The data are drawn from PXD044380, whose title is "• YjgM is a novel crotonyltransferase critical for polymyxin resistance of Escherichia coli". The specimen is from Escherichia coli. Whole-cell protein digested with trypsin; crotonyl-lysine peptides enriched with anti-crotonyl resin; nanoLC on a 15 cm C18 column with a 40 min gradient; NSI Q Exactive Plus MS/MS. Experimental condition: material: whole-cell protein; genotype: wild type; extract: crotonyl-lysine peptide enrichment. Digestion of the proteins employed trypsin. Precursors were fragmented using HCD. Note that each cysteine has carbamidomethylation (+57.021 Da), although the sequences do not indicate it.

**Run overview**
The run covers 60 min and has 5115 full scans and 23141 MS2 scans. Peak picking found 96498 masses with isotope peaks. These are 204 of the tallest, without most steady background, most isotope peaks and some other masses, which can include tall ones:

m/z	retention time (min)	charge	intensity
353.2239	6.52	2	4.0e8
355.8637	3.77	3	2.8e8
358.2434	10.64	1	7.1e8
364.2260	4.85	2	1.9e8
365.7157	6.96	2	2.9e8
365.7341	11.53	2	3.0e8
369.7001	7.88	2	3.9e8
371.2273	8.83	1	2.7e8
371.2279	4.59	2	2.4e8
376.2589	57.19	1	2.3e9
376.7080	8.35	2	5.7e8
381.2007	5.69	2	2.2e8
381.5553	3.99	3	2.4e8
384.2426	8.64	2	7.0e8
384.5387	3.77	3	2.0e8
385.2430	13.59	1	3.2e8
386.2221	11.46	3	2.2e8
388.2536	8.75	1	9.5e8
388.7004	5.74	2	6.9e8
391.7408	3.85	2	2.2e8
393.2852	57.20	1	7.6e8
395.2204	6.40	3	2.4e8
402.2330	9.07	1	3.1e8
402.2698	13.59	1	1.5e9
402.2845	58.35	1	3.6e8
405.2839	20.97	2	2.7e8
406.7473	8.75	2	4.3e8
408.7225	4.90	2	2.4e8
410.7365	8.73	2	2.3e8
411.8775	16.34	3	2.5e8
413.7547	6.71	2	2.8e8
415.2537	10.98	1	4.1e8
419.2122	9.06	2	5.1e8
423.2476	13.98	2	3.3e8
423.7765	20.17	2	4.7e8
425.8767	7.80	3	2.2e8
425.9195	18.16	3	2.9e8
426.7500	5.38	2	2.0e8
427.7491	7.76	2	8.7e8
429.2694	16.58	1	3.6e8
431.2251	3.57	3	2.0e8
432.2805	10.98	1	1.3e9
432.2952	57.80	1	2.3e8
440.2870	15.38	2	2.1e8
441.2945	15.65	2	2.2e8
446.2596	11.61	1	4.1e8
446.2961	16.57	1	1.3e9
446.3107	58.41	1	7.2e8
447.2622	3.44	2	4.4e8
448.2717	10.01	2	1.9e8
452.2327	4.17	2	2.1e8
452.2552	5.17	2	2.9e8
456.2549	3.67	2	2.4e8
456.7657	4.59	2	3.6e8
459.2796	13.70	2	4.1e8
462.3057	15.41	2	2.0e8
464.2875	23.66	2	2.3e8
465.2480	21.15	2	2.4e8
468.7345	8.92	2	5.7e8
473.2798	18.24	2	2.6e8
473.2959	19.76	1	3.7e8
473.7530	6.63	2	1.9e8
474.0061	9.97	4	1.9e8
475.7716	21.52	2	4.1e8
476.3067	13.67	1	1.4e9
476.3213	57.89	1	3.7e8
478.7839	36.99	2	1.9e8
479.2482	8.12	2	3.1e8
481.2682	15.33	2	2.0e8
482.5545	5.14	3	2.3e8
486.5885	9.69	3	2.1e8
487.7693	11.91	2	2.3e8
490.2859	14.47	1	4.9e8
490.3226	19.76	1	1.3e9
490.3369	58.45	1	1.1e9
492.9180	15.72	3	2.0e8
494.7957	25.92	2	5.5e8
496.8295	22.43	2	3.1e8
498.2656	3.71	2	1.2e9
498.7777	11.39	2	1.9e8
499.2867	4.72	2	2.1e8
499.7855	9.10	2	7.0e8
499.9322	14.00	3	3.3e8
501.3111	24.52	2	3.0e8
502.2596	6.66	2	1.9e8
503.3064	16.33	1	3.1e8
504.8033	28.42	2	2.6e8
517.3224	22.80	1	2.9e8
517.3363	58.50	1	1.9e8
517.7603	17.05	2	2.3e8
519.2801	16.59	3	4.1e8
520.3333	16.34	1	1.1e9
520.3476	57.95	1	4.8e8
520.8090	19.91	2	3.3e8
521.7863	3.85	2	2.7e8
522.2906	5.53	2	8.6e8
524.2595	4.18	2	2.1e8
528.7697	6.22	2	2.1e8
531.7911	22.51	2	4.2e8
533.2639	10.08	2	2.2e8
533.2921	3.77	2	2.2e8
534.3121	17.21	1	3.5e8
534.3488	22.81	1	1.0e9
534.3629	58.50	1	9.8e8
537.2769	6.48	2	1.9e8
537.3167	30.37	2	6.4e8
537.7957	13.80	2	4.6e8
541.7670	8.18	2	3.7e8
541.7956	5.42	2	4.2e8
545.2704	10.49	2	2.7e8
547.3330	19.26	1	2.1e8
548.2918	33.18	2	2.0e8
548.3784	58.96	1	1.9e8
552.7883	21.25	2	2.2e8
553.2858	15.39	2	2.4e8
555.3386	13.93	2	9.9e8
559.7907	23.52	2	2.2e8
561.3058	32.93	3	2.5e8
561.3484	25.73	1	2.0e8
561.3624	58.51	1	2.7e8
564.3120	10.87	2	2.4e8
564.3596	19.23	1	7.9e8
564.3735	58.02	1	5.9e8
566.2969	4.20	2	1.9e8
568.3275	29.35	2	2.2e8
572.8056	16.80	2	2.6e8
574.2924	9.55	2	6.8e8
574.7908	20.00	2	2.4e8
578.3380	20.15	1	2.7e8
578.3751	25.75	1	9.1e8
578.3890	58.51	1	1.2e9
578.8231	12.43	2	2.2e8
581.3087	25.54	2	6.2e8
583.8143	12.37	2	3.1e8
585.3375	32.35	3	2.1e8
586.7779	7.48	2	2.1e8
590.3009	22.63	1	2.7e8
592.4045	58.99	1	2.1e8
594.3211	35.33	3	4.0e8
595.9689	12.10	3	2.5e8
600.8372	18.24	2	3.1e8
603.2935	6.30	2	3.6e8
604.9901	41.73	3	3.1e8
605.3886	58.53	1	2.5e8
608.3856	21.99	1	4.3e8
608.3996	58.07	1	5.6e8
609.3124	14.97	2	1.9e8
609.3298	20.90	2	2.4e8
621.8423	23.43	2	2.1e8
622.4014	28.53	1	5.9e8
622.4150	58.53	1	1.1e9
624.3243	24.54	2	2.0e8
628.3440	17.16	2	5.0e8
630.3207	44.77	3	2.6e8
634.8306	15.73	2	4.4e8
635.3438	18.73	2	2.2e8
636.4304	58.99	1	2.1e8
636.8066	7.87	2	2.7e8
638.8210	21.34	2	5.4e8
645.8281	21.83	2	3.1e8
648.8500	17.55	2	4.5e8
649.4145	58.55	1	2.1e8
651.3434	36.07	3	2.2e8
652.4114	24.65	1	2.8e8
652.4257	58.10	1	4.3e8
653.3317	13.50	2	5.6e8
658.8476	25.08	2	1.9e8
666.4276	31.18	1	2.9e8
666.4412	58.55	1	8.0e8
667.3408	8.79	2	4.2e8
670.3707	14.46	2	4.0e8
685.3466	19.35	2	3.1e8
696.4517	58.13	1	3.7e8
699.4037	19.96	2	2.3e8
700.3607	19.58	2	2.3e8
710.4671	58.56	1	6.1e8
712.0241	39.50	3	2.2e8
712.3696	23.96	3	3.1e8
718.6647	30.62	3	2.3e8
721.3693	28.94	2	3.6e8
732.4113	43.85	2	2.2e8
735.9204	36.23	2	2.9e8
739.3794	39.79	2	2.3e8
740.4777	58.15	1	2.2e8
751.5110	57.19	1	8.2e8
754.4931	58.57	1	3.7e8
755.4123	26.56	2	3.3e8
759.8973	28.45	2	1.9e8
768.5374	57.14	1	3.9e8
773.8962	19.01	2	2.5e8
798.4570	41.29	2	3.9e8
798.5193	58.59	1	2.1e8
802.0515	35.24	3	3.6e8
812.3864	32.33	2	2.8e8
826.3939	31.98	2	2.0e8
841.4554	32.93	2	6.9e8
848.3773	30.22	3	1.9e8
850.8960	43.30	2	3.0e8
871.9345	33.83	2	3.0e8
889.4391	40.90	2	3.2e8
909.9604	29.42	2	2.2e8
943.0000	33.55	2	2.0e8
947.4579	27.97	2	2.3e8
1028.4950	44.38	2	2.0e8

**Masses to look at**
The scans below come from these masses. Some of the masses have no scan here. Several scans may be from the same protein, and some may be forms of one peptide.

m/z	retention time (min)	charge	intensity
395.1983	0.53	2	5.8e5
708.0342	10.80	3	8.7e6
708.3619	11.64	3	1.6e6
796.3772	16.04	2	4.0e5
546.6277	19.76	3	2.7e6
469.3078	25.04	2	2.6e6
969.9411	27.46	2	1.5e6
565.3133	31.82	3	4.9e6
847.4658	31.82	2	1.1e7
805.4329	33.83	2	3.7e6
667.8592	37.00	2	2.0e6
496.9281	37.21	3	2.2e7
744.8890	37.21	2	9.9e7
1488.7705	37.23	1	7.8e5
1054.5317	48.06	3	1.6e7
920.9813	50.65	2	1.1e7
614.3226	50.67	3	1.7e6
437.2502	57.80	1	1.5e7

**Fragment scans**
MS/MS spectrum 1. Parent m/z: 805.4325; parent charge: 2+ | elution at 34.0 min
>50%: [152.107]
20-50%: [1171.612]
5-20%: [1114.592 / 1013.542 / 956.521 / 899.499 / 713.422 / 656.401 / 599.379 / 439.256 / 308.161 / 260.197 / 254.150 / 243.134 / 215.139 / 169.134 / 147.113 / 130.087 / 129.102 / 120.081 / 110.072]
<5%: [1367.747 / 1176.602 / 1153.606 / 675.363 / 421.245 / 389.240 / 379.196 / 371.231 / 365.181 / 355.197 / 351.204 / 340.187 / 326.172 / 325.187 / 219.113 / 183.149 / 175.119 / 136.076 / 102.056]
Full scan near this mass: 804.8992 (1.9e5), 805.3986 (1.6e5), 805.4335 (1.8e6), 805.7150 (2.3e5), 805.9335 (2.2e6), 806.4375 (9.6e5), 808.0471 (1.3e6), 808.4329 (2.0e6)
Match: IEK(+68.03)GTGGWGGPLELK
Probability: 0.99
Other candidates: nothing close
Source protein: PTS system glucitol/sorbitol-specific EIIB component (srlE, P56580)
Peaks accounted for:
1171.612	y12
713.422	y7
1013.542	y10
215.139	a2
260.197	y2
147.113	y1
129.102	y1-H2O
439.256	b3
254.150	internal K(+68.03)G
956.521	y9
1114.592	y11
656.401	y6
599.379	y5
130.087	y1-NH3
243.134	b2
308.161	internal EK(+68.03)-H2O
899.499	y8
326.172	internal EK(+68.03)
355.197	internal K(+68.03)GT
421.245	b3-H2O
371.231	y3-H2O
102.056	E immonium
389.240	y3
1153.606	y12-H2O
340.187	internal PLE
675.363	y13-H2O++
325.187	internal GGPL

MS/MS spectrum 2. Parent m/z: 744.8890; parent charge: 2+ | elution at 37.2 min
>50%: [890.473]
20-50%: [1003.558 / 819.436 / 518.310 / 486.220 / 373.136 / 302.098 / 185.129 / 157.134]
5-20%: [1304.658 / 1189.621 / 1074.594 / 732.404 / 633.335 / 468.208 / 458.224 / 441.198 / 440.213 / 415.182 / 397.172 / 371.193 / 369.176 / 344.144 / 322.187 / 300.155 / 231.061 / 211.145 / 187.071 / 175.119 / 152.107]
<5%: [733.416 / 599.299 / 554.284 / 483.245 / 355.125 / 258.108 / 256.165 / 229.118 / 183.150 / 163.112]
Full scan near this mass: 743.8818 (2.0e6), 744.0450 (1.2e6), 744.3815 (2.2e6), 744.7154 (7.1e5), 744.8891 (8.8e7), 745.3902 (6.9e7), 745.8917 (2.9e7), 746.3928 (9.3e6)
Match: ALDDAIASVDK(+68.03)FR
Probability: 0.99
Other candidates: nothing close
Source protein: Flagellin (fliC, P04949)
Peaks accounted for:
890.473	y7
819.436	y6
157.134	a2
1003.558	y8
486.220	b5
302.098	internal DDA
185.129	b2
518.310	y3
415.182	b4
633.335	y4
300.155	b3
1304.658	y11
732.404	y5
1074.594	y9
175.119	y1
458.224	a5
344.144	internal LDD
397.172	b4-H2O
1189.621	y10
468.208	b5-H2O
231.061	internal DD
322.187	y2
371.193	internal DAIA
187.071	internal DA
256.165	internal AIA
229.118	internal LD
599.299	b6

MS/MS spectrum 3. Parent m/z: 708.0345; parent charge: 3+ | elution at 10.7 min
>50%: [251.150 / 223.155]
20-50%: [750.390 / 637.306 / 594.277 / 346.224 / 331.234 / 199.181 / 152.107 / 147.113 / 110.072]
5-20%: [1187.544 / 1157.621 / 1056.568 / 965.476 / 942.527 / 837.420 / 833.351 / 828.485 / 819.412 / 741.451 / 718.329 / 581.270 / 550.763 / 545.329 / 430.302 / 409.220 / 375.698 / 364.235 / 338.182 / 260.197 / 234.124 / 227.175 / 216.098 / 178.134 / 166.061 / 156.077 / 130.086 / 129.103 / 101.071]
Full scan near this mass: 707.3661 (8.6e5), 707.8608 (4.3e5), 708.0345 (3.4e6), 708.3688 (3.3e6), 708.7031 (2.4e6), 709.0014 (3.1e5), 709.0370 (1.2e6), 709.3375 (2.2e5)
Match: LHSQGNLSQTNNSK(+68.03)DVAIK
Probability: 0.99
Other candidates: nothing close
Source protein: Flagellar basal-body rod protein FlgG (flgG, P0ABX7)
Peaks accounted for:
251.150	b2
223.155	a2
637.306	b6
147.113	y1
110.072	H immonium
750.390	b7
331.234	y3
130.086	y1-NH3
828.485	y7
942.527	y8
216.098	internal SQ
1157.621	y10
1056.568	y9
430.302	y4
545.329	y5
260.197	y2
741.451	y6
819.412	b8-H2O
129.103	y1-H2O
101.071	Q immonium
837.420	b8
375.698	b7++
338.182	b3
965.476	b9

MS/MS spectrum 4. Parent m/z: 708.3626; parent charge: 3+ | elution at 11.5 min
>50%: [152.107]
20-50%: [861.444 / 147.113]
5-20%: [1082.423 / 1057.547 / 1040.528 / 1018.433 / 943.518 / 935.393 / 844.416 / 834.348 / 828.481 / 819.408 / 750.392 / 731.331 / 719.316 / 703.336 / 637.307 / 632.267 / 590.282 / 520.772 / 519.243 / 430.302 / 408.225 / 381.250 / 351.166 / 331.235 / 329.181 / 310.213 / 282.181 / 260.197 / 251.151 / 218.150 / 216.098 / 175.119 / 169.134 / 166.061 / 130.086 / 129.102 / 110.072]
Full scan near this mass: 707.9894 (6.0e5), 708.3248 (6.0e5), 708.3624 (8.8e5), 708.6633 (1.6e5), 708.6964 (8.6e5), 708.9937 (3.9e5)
Match: LHSQGNLSQTNN(+0.98)SK(+68.03)DVAIK
Probability: 0.35
Other candidates: nothing close
Source protein: Flagellar basal-body rod protein FlgG (flgG, P0ABX7), if the peptide is right
Peaks accounted for:
147.113	y1
251.151	b2
637.307	b6
129.102	y1-H2O
750.392	b7
331.235	y3
130.086	y1-NH3
943.518	y8
110.072	H immonium
1057.547	y9
819.408	b8-H2O
1040.528	y9-NH3
828.481	y7
430.302	y4
260.197	y2
329.181	internal LSQ
520.772	y9-NH3++

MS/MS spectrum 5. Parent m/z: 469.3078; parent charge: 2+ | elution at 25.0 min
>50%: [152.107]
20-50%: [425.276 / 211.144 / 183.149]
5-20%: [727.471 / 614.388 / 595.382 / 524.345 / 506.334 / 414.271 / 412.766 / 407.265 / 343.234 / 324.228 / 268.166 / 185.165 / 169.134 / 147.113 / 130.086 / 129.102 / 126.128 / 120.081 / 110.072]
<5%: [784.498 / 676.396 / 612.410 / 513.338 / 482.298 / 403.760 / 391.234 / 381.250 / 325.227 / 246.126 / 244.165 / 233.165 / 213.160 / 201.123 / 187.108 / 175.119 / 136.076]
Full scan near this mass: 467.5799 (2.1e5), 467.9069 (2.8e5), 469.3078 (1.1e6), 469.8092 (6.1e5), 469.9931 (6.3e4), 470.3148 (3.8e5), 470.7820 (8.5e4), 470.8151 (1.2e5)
Match: IPLASLK(+68.03)K
Probability: 0.99
Other candidates: nothing close
Source protein: Alpha-D-glucose 1-phosphate phosphatase YihX (yihX, P0A8Y3)
Peaks accounted for:
183.149	a2
211.144	b2
129.102	y1-H2O
147.113	y1
343.234	y2
130.086	y1-NH3
412.766	y7++
614.388	y5
324.228	b3
595.382	b6
727.471	y6
403.760	y7-H2O++
482.298	b5

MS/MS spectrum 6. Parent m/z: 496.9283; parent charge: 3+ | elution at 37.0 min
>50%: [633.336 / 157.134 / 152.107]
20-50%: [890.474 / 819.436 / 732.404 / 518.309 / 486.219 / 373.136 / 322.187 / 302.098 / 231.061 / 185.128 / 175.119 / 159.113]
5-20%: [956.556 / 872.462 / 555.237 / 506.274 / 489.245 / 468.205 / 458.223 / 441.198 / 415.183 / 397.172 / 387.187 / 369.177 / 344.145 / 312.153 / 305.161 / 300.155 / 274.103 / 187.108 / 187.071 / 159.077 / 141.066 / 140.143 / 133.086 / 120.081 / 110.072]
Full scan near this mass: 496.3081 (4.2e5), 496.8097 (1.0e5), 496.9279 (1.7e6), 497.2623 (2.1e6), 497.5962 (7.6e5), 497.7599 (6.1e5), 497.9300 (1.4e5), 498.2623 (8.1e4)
The same neutral mass as scan 2, at another charge and at about the same time. The peaks in common include that scan's b5, y1, y2, y3, y4, y5, y6 and y7.
Match: ALDDAIASVDK(+68.03)FR
Probability: 0.99
Other candidates: nothing close
Source protein: Flagellin (fliC, P04949)
Peaks accounted for:
633.336	y4
157.134	a2
518.309	y3
302.098	internal DDA
819.436	y6
890.474	y7
486.219	b5
185.128	b2
159.113	internal SV-CO
732.404	y5
175.119	y1
231.061	internal DD
322.187	y2
415.183	b4
300.155	b3
872.462	y7-H2O
120.081	F immonium
344.145	internal LDD
312.153	internal DK(+68.03)
458.223	a5
159.077	internal AS
305.161	y2-NH3
187.108	internal SV
397.172	b4-H2O
387.187	a4
141.066	internal AS-H2O
187.071	internal DA
468.205	b5-H2O

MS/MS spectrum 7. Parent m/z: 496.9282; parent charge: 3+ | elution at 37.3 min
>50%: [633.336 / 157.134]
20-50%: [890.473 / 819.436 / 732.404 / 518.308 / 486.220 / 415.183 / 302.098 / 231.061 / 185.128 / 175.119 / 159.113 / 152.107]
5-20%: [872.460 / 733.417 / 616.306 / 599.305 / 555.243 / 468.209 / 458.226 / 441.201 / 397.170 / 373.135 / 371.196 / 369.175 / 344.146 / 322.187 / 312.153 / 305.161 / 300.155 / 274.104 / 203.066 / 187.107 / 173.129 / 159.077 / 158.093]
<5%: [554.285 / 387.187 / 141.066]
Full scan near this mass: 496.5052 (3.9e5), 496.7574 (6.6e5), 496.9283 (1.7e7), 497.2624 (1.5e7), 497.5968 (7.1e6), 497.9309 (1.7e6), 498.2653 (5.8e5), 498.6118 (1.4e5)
The same precursor as scan 6 and at about the same time. Recurring here: scan 6's b5, y1, y2, y3, y4, y5, y6 and y7.
Match: ALDDAIASVDK(+68.03)FR
Probability: 0.99
Other candidates: nothing close
Source protein: Flagellin (fliC, P04949)
Peaks accounted for:
633.336	y4
157.134	a2
518.308	y3
302.098	internal DDA
819.436	y6
890.473	y7
231.061	internal DD
486.220	b5
732.404	y5
159.113	internal SV-CO
175.119	y1
185.128	b2
415.183	b4
322.187	y2
300.155	b3
872.460	y7-H2O
312.153	internal DK(+68.03)
458.226	a5
397.170	b4-H2O
344.146	internal LDD
187.107	internal SV
599.305	b6
159.077	internal AS
305.161	y2-NH3
616.306	y4-NH3
468.209	b5-H2O
203.066	internal DD-CO
158.093	y1-NH3
141.066	internal AS-H2O
387.187	a4

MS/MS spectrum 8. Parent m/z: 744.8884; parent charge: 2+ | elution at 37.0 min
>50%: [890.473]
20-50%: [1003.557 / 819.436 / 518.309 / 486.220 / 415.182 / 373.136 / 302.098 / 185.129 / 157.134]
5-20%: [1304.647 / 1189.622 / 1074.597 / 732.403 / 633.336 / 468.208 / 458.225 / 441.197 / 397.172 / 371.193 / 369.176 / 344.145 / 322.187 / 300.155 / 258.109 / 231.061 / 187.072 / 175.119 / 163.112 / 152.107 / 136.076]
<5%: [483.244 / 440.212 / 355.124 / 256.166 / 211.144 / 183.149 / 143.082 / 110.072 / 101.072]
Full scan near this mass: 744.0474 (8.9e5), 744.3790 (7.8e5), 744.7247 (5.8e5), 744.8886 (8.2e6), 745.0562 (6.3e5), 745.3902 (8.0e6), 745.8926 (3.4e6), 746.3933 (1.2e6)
The same neutral mass as scan 7, in a different charge state and at about the same time. The peaks in common include that scan's b5, y1, y2, y3, y4, y5, y6 and y7.
Match: ALDDAIASVDK(+68.03)FR
Probability: 0.99
Other candidates: nothing close
Source protein: Flagellin (fliC, P04949)
Peaks accounted for:
890.473	y7
819.436	y6
157.134	a2
1003.557	y8
185.129	b2
302.098	internal DDA
486.220	b5
518.309	y3
415.182	b4
300.155	b3
633.336	y4
1304.647	y11
1074.597	y9
175.119	y1
732.403	y5
458.225	a5
371.193	internal DAIA
1189.622	y10
397.172	b4-H2O
231.061	internal DD
344.145	internal LDD
468.208	b5-H2O
187.072	internal DA
322.187	y2
256.166	internal AIA

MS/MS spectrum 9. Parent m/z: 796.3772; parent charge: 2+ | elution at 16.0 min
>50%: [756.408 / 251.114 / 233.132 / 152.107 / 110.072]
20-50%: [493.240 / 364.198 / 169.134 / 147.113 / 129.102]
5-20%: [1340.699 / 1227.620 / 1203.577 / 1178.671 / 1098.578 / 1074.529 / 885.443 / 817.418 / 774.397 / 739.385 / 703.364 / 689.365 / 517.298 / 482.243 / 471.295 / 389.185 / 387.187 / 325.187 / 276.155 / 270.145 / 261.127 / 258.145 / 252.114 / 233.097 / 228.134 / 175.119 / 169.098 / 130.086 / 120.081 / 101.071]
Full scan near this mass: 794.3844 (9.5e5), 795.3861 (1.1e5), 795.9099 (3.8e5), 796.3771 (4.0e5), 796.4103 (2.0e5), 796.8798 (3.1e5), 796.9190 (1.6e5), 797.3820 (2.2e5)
Match: unidentified

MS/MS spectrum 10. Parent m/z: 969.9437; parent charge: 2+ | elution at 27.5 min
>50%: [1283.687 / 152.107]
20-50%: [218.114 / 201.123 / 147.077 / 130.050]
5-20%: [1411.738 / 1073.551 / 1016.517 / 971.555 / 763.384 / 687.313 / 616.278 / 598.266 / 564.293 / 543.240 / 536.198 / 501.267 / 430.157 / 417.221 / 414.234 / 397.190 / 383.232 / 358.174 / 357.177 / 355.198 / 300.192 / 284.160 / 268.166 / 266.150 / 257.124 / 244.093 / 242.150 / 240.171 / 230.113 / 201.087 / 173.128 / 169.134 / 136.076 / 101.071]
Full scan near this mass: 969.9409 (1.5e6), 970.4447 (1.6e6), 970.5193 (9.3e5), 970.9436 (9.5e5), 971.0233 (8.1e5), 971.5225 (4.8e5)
Match: IQDADYATEVSNMSK(+68.03)AQ
Probability: 0.40
Other candidates: nothing close
Source protein: Flagellin (fliC, P04949), if the peptide is right
Peaks accounted for:
218.114	y2
147.077	y1
130.050	y1-NH3
355.198	internal SK(+68.03)A
242.150	b2
201.087	y2-NH3
414.234	y3
543.240	b5
430.157	internal QDAD
357.177	b3
136.076	Y immonium
101.071	Q immonium
501.267	y4

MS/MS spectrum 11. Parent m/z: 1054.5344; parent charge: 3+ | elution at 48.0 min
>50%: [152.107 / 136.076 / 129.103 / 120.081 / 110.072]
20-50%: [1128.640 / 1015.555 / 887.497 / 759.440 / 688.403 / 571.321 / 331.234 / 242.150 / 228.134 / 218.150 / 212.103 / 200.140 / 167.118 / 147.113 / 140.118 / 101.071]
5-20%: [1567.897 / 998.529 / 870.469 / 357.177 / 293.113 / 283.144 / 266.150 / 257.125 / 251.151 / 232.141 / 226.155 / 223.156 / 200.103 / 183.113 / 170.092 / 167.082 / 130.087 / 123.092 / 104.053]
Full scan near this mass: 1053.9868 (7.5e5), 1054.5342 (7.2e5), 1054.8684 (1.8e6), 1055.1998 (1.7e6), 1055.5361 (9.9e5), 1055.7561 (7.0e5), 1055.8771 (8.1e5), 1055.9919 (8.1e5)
Match: IQDADYATEVSNMSK(+68.03)AQIIQQAGNSVLAK
Probability: 0.90
Other candidates: nothing close
Source protein: Flagellin (fliC, P04949)
Peaks accounted for:
129.103	y1-H2O
136.076	Y immonium
1128.640	y11
242.150	b2
200.140	y2-H2O
331.234	y3
101.071	Q immonium
218.150	y2
688.403	y7
147.113	y1
759.440	y8
1015.555	y10
887.497	y9
998.529	y10-NH3
104.053	M immonium
130.087	y1-NH3
257.125	internal QAG
357.177	b3
870.469	y9-NH3

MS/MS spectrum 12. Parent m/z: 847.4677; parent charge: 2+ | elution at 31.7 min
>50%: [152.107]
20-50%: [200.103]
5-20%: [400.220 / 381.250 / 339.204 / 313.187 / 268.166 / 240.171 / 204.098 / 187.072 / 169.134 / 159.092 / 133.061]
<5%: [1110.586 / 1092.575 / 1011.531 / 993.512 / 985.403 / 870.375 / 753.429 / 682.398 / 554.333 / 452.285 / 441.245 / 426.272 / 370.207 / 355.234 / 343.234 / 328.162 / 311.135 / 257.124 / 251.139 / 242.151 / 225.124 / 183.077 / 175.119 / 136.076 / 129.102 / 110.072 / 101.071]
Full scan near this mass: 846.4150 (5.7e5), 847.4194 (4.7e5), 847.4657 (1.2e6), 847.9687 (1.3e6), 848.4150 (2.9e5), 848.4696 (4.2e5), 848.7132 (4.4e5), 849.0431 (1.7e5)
Match: AQIIQQAGNSVLAK(+68.03)AN
Probability: 0.90
Other candidates: nothing close
Source protein: Flagellin (fliC, P04949)
Peaks accounted for:
200.103	b2
313.187	b3
400.220	y3
381.250	internal LAK(+68.03)
187.072	y2-NH3
204.098	y2
339.204	internal AK(+68.03)A
133.061	y1
426.272	b4
753.429	b7
682.398	b6
554.333	b5
183.077	b2-NH3
1011.531	b10
328.162	internal QQA
1110.586	b11
101.071	Q immonium
452.285	internal LAK(+68.03)A
441.245	internal IQQA
355.234	internal QII
257.124	internal QAG
1092.575	b11-H2O
370.207	internal IQQ
993.512	b10-H2O

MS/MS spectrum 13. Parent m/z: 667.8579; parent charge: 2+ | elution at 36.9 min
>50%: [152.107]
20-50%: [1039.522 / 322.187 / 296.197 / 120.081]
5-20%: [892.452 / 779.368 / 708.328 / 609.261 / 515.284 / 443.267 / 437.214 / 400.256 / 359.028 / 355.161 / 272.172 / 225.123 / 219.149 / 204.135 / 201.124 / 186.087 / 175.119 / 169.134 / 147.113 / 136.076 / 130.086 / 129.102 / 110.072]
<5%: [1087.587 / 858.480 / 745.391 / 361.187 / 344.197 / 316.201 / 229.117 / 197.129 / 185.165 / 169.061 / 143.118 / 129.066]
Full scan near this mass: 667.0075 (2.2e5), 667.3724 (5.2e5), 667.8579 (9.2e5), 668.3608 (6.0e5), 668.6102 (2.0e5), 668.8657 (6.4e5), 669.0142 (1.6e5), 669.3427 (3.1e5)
Match: VK(+68.03)FLAVGDDFR
Probability: 0.99
Other candidates: nothing close
Source protein: Bifunctional riboflavin kinase/FMN adenylyltransferase (ribF, P0AG42)
Peaks accounted for:
120.081	F immonium
1039.522	y9
322.187	y2
296.197	b2
175.119	y1
779.368	y7
892.452	y8
443.267	b3
708.328	y6
609.261	y5
437.214	y3

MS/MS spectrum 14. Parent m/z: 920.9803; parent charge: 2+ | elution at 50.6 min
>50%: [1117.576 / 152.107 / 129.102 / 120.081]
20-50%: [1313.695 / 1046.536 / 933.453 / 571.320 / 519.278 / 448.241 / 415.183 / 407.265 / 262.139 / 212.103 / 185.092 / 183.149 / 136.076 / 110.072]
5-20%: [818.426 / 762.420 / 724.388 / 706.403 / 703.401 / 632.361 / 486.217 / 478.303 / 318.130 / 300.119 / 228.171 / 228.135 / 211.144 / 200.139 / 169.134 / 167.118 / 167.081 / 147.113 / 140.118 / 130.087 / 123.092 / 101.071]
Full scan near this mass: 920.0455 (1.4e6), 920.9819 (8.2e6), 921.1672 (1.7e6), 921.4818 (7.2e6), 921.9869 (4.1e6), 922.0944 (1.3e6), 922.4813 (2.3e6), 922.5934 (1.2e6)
Match: TTDPLK(+68.03)ALDDAIASVDK
Probability: 0.99
Other candidates: nothing close
Source protein: Flagellin (fliC, P04949)
Peaks accounted for:
1117.576	y11
129.102	y1-H2O
407.265	internal PLK(+68.03)
1046.536	y10
183.149	internal PL-CO
519.278	y5
448.241	y4
185.092	b2-H2O
1313.695	y12
262.139	y2
933.453	y9
415.183	b4
300.119	b3-H2O
762.420	y14++
478.303	internal PLK(+68.03)A
818.426	y8
130.087	y1-NH3
211.144	internal PL
147.113	y1
703.401	y7
724.388	b6
632.361	y6
318.130	b3

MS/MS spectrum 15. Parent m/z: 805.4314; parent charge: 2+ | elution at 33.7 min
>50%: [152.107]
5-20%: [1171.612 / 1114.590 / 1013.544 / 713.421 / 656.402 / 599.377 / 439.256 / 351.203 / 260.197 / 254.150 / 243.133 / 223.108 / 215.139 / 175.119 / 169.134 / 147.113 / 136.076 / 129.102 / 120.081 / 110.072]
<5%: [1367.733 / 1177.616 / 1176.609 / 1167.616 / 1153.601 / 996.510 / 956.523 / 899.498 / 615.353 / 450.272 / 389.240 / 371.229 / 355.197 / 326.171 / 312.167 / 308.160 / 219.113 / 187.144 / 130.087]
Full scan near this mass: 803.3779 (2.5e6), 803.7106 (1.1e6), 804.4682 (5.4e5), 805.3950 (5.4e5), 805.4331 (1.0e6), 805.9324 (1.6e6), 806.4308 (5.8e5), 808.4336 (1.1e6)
Same precursor as scan 1 and at about the same time. Recurring here: that scan's y5, y6, y7, y8, y9, y10, y11 and y12.
Match: IEK(+68.03)GTGGWGGPLELK
Probability: 0.99
Other candidates: nothing close
Source protein: PTS system glucitol/sorbitol-specific EIIB component (srlE, P56580)
Peaks accounted for:
1171.612	y12
713.421	y7
215.139	a2
1013.544	y10
129.102	y1-H2O
147.113	y1
260.197	y2
439.256	b3
656.402	y6
243.133	b2
1114.590	y11
599.377	y5
355.197	internal K(+68.03)GT
899.498	y8
130.087	y1-NH3
956.523	y9
996.510	y10-NH3
371.229	y3-H2O
389.240	y3
1367.733	y13
1153.601	y12-H2O

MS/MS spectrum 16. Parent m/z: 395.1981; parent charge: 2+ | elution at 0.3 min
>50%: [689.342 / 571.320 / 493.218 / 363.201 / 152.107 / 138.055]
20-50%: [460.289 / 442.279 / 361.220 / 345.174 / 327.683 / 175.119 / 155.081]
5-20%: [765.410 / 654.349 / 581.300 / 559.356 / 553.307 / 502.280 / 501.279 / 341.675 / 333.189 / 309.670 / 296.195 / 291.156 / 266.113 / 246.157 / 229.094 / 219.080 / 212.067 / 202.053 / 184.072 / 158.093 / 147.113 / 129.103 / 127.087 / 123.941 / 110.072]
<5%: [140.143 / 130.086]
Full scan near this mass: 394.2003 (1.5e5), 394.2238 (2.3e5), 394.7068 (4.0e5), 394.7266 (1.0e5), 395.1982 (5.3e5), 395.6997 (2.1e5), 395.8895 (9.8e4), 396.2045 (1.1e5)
Match: unknown

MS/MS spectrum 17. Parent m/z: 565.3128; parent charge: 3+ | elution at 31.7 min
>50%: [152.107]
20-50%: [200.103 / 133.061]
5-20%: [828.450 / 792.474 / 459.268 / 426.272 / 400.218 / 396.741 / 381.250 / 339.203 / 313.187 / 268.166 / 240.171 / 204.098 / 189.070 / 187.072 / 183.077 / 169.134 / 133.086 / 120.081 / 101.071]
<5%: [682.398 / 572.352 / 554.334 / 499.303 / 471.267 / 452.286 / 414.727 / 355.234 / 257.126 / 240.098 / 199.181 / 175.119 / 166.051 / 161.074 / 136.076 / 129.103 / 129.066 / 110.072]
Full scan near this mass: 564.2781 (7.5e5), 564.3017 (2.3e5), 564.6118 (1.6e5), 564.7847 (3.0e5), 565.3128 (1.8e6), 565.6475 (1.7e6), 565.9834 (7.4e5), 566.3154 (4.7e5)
The same neutral mass as scan 12, in a different charge state and at about the same time. The peaks in common include that scan's b2, b3, b4, b5, y1, y2 and y3.
Match: AQIIQQAGNSVLAK(+68.03)AN
Probability: 0.90
Other candidates: nothing close
Source protein: Flagellin (fliC, P04949)
Peaks accounted for:
200.103	b2
133.061	y1
381.250	internal LAK(+68.03)
313.187	b3
183.077	b2-NH3
204.098	y2
101.071	Q immonium
187.072	y2-NH3
339.203	internal AK(+68.03)A
426.272	b4
400.218	y3
452.286	internal LAK(+68.03)A
554.334	b5
257.126	internal QAG
355.234	internal QII

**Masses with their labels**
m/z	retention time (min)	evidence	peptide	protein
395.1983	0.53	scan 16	not assigned	-
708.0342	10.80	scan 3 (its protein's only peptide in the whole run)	LHSQGNLSQTNNSK(+68.03)DVAIK	flgG (rests on one peptide)
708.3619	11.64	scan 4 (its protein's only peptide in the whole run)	LHSQGNLSQTNN(+0.98)SK(+68.03)DVAIK (only a guess)	flgG, if the peptide is right (rests on one peptide)
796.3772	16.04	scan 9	not assigned	-
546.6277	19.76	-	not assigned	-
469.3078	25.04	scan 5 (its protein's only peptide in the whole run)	IPLASLK(+68.03)K	yihX (rests on one peptide)
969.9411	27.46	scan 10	IQDADYATEVSNMSK(+68.03)AQ (only a guess)	fliC, if the peptide is right
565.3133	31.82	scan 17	AQIIQQAGNSVLAK(+68.03)AN	fliC
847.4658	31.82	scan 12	AQIIQQAGNSVLAK(+68.03)AN	fliC
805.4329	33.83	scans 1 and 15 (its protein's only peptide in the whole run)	IEK(+68.03)GTGGWGGPLELK	srlE (rests on one peptide)
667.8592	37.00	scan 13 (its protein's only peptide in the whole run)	VK(+68.03)FLAVGDDFR	ribF (rests on one peptide)
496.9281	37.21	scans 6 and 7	ALDDAIASVDK(+68.03)FR	fliC
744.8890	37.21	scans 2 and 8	ALDDAIASVDK(+68.03)FR	fliC
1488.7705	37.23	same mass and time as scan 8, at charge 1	ALDDAIASVDK(+68.03)FR	fliC
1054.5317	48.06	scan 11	IQDADYATEVSNMSK(+68.03)AQIIQQAGNSVLAK	fliC
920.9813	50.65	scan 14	TTDPLK(+68.03)ALDDAIASVDK	fliC
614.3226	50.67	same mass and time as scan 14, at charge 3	TTDPLK(+68.03)ALDDAIASVDK	fliC
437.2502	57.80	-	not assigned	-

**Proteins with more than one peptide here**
- Scans 2, 6, 7, 8, 11, 12, 14 and 17: 4 peptides of Flagellin (fliC, P04949). These scans cover residues 407-425 and 456-486 of its 498 residues. Scan 10 may belong here too.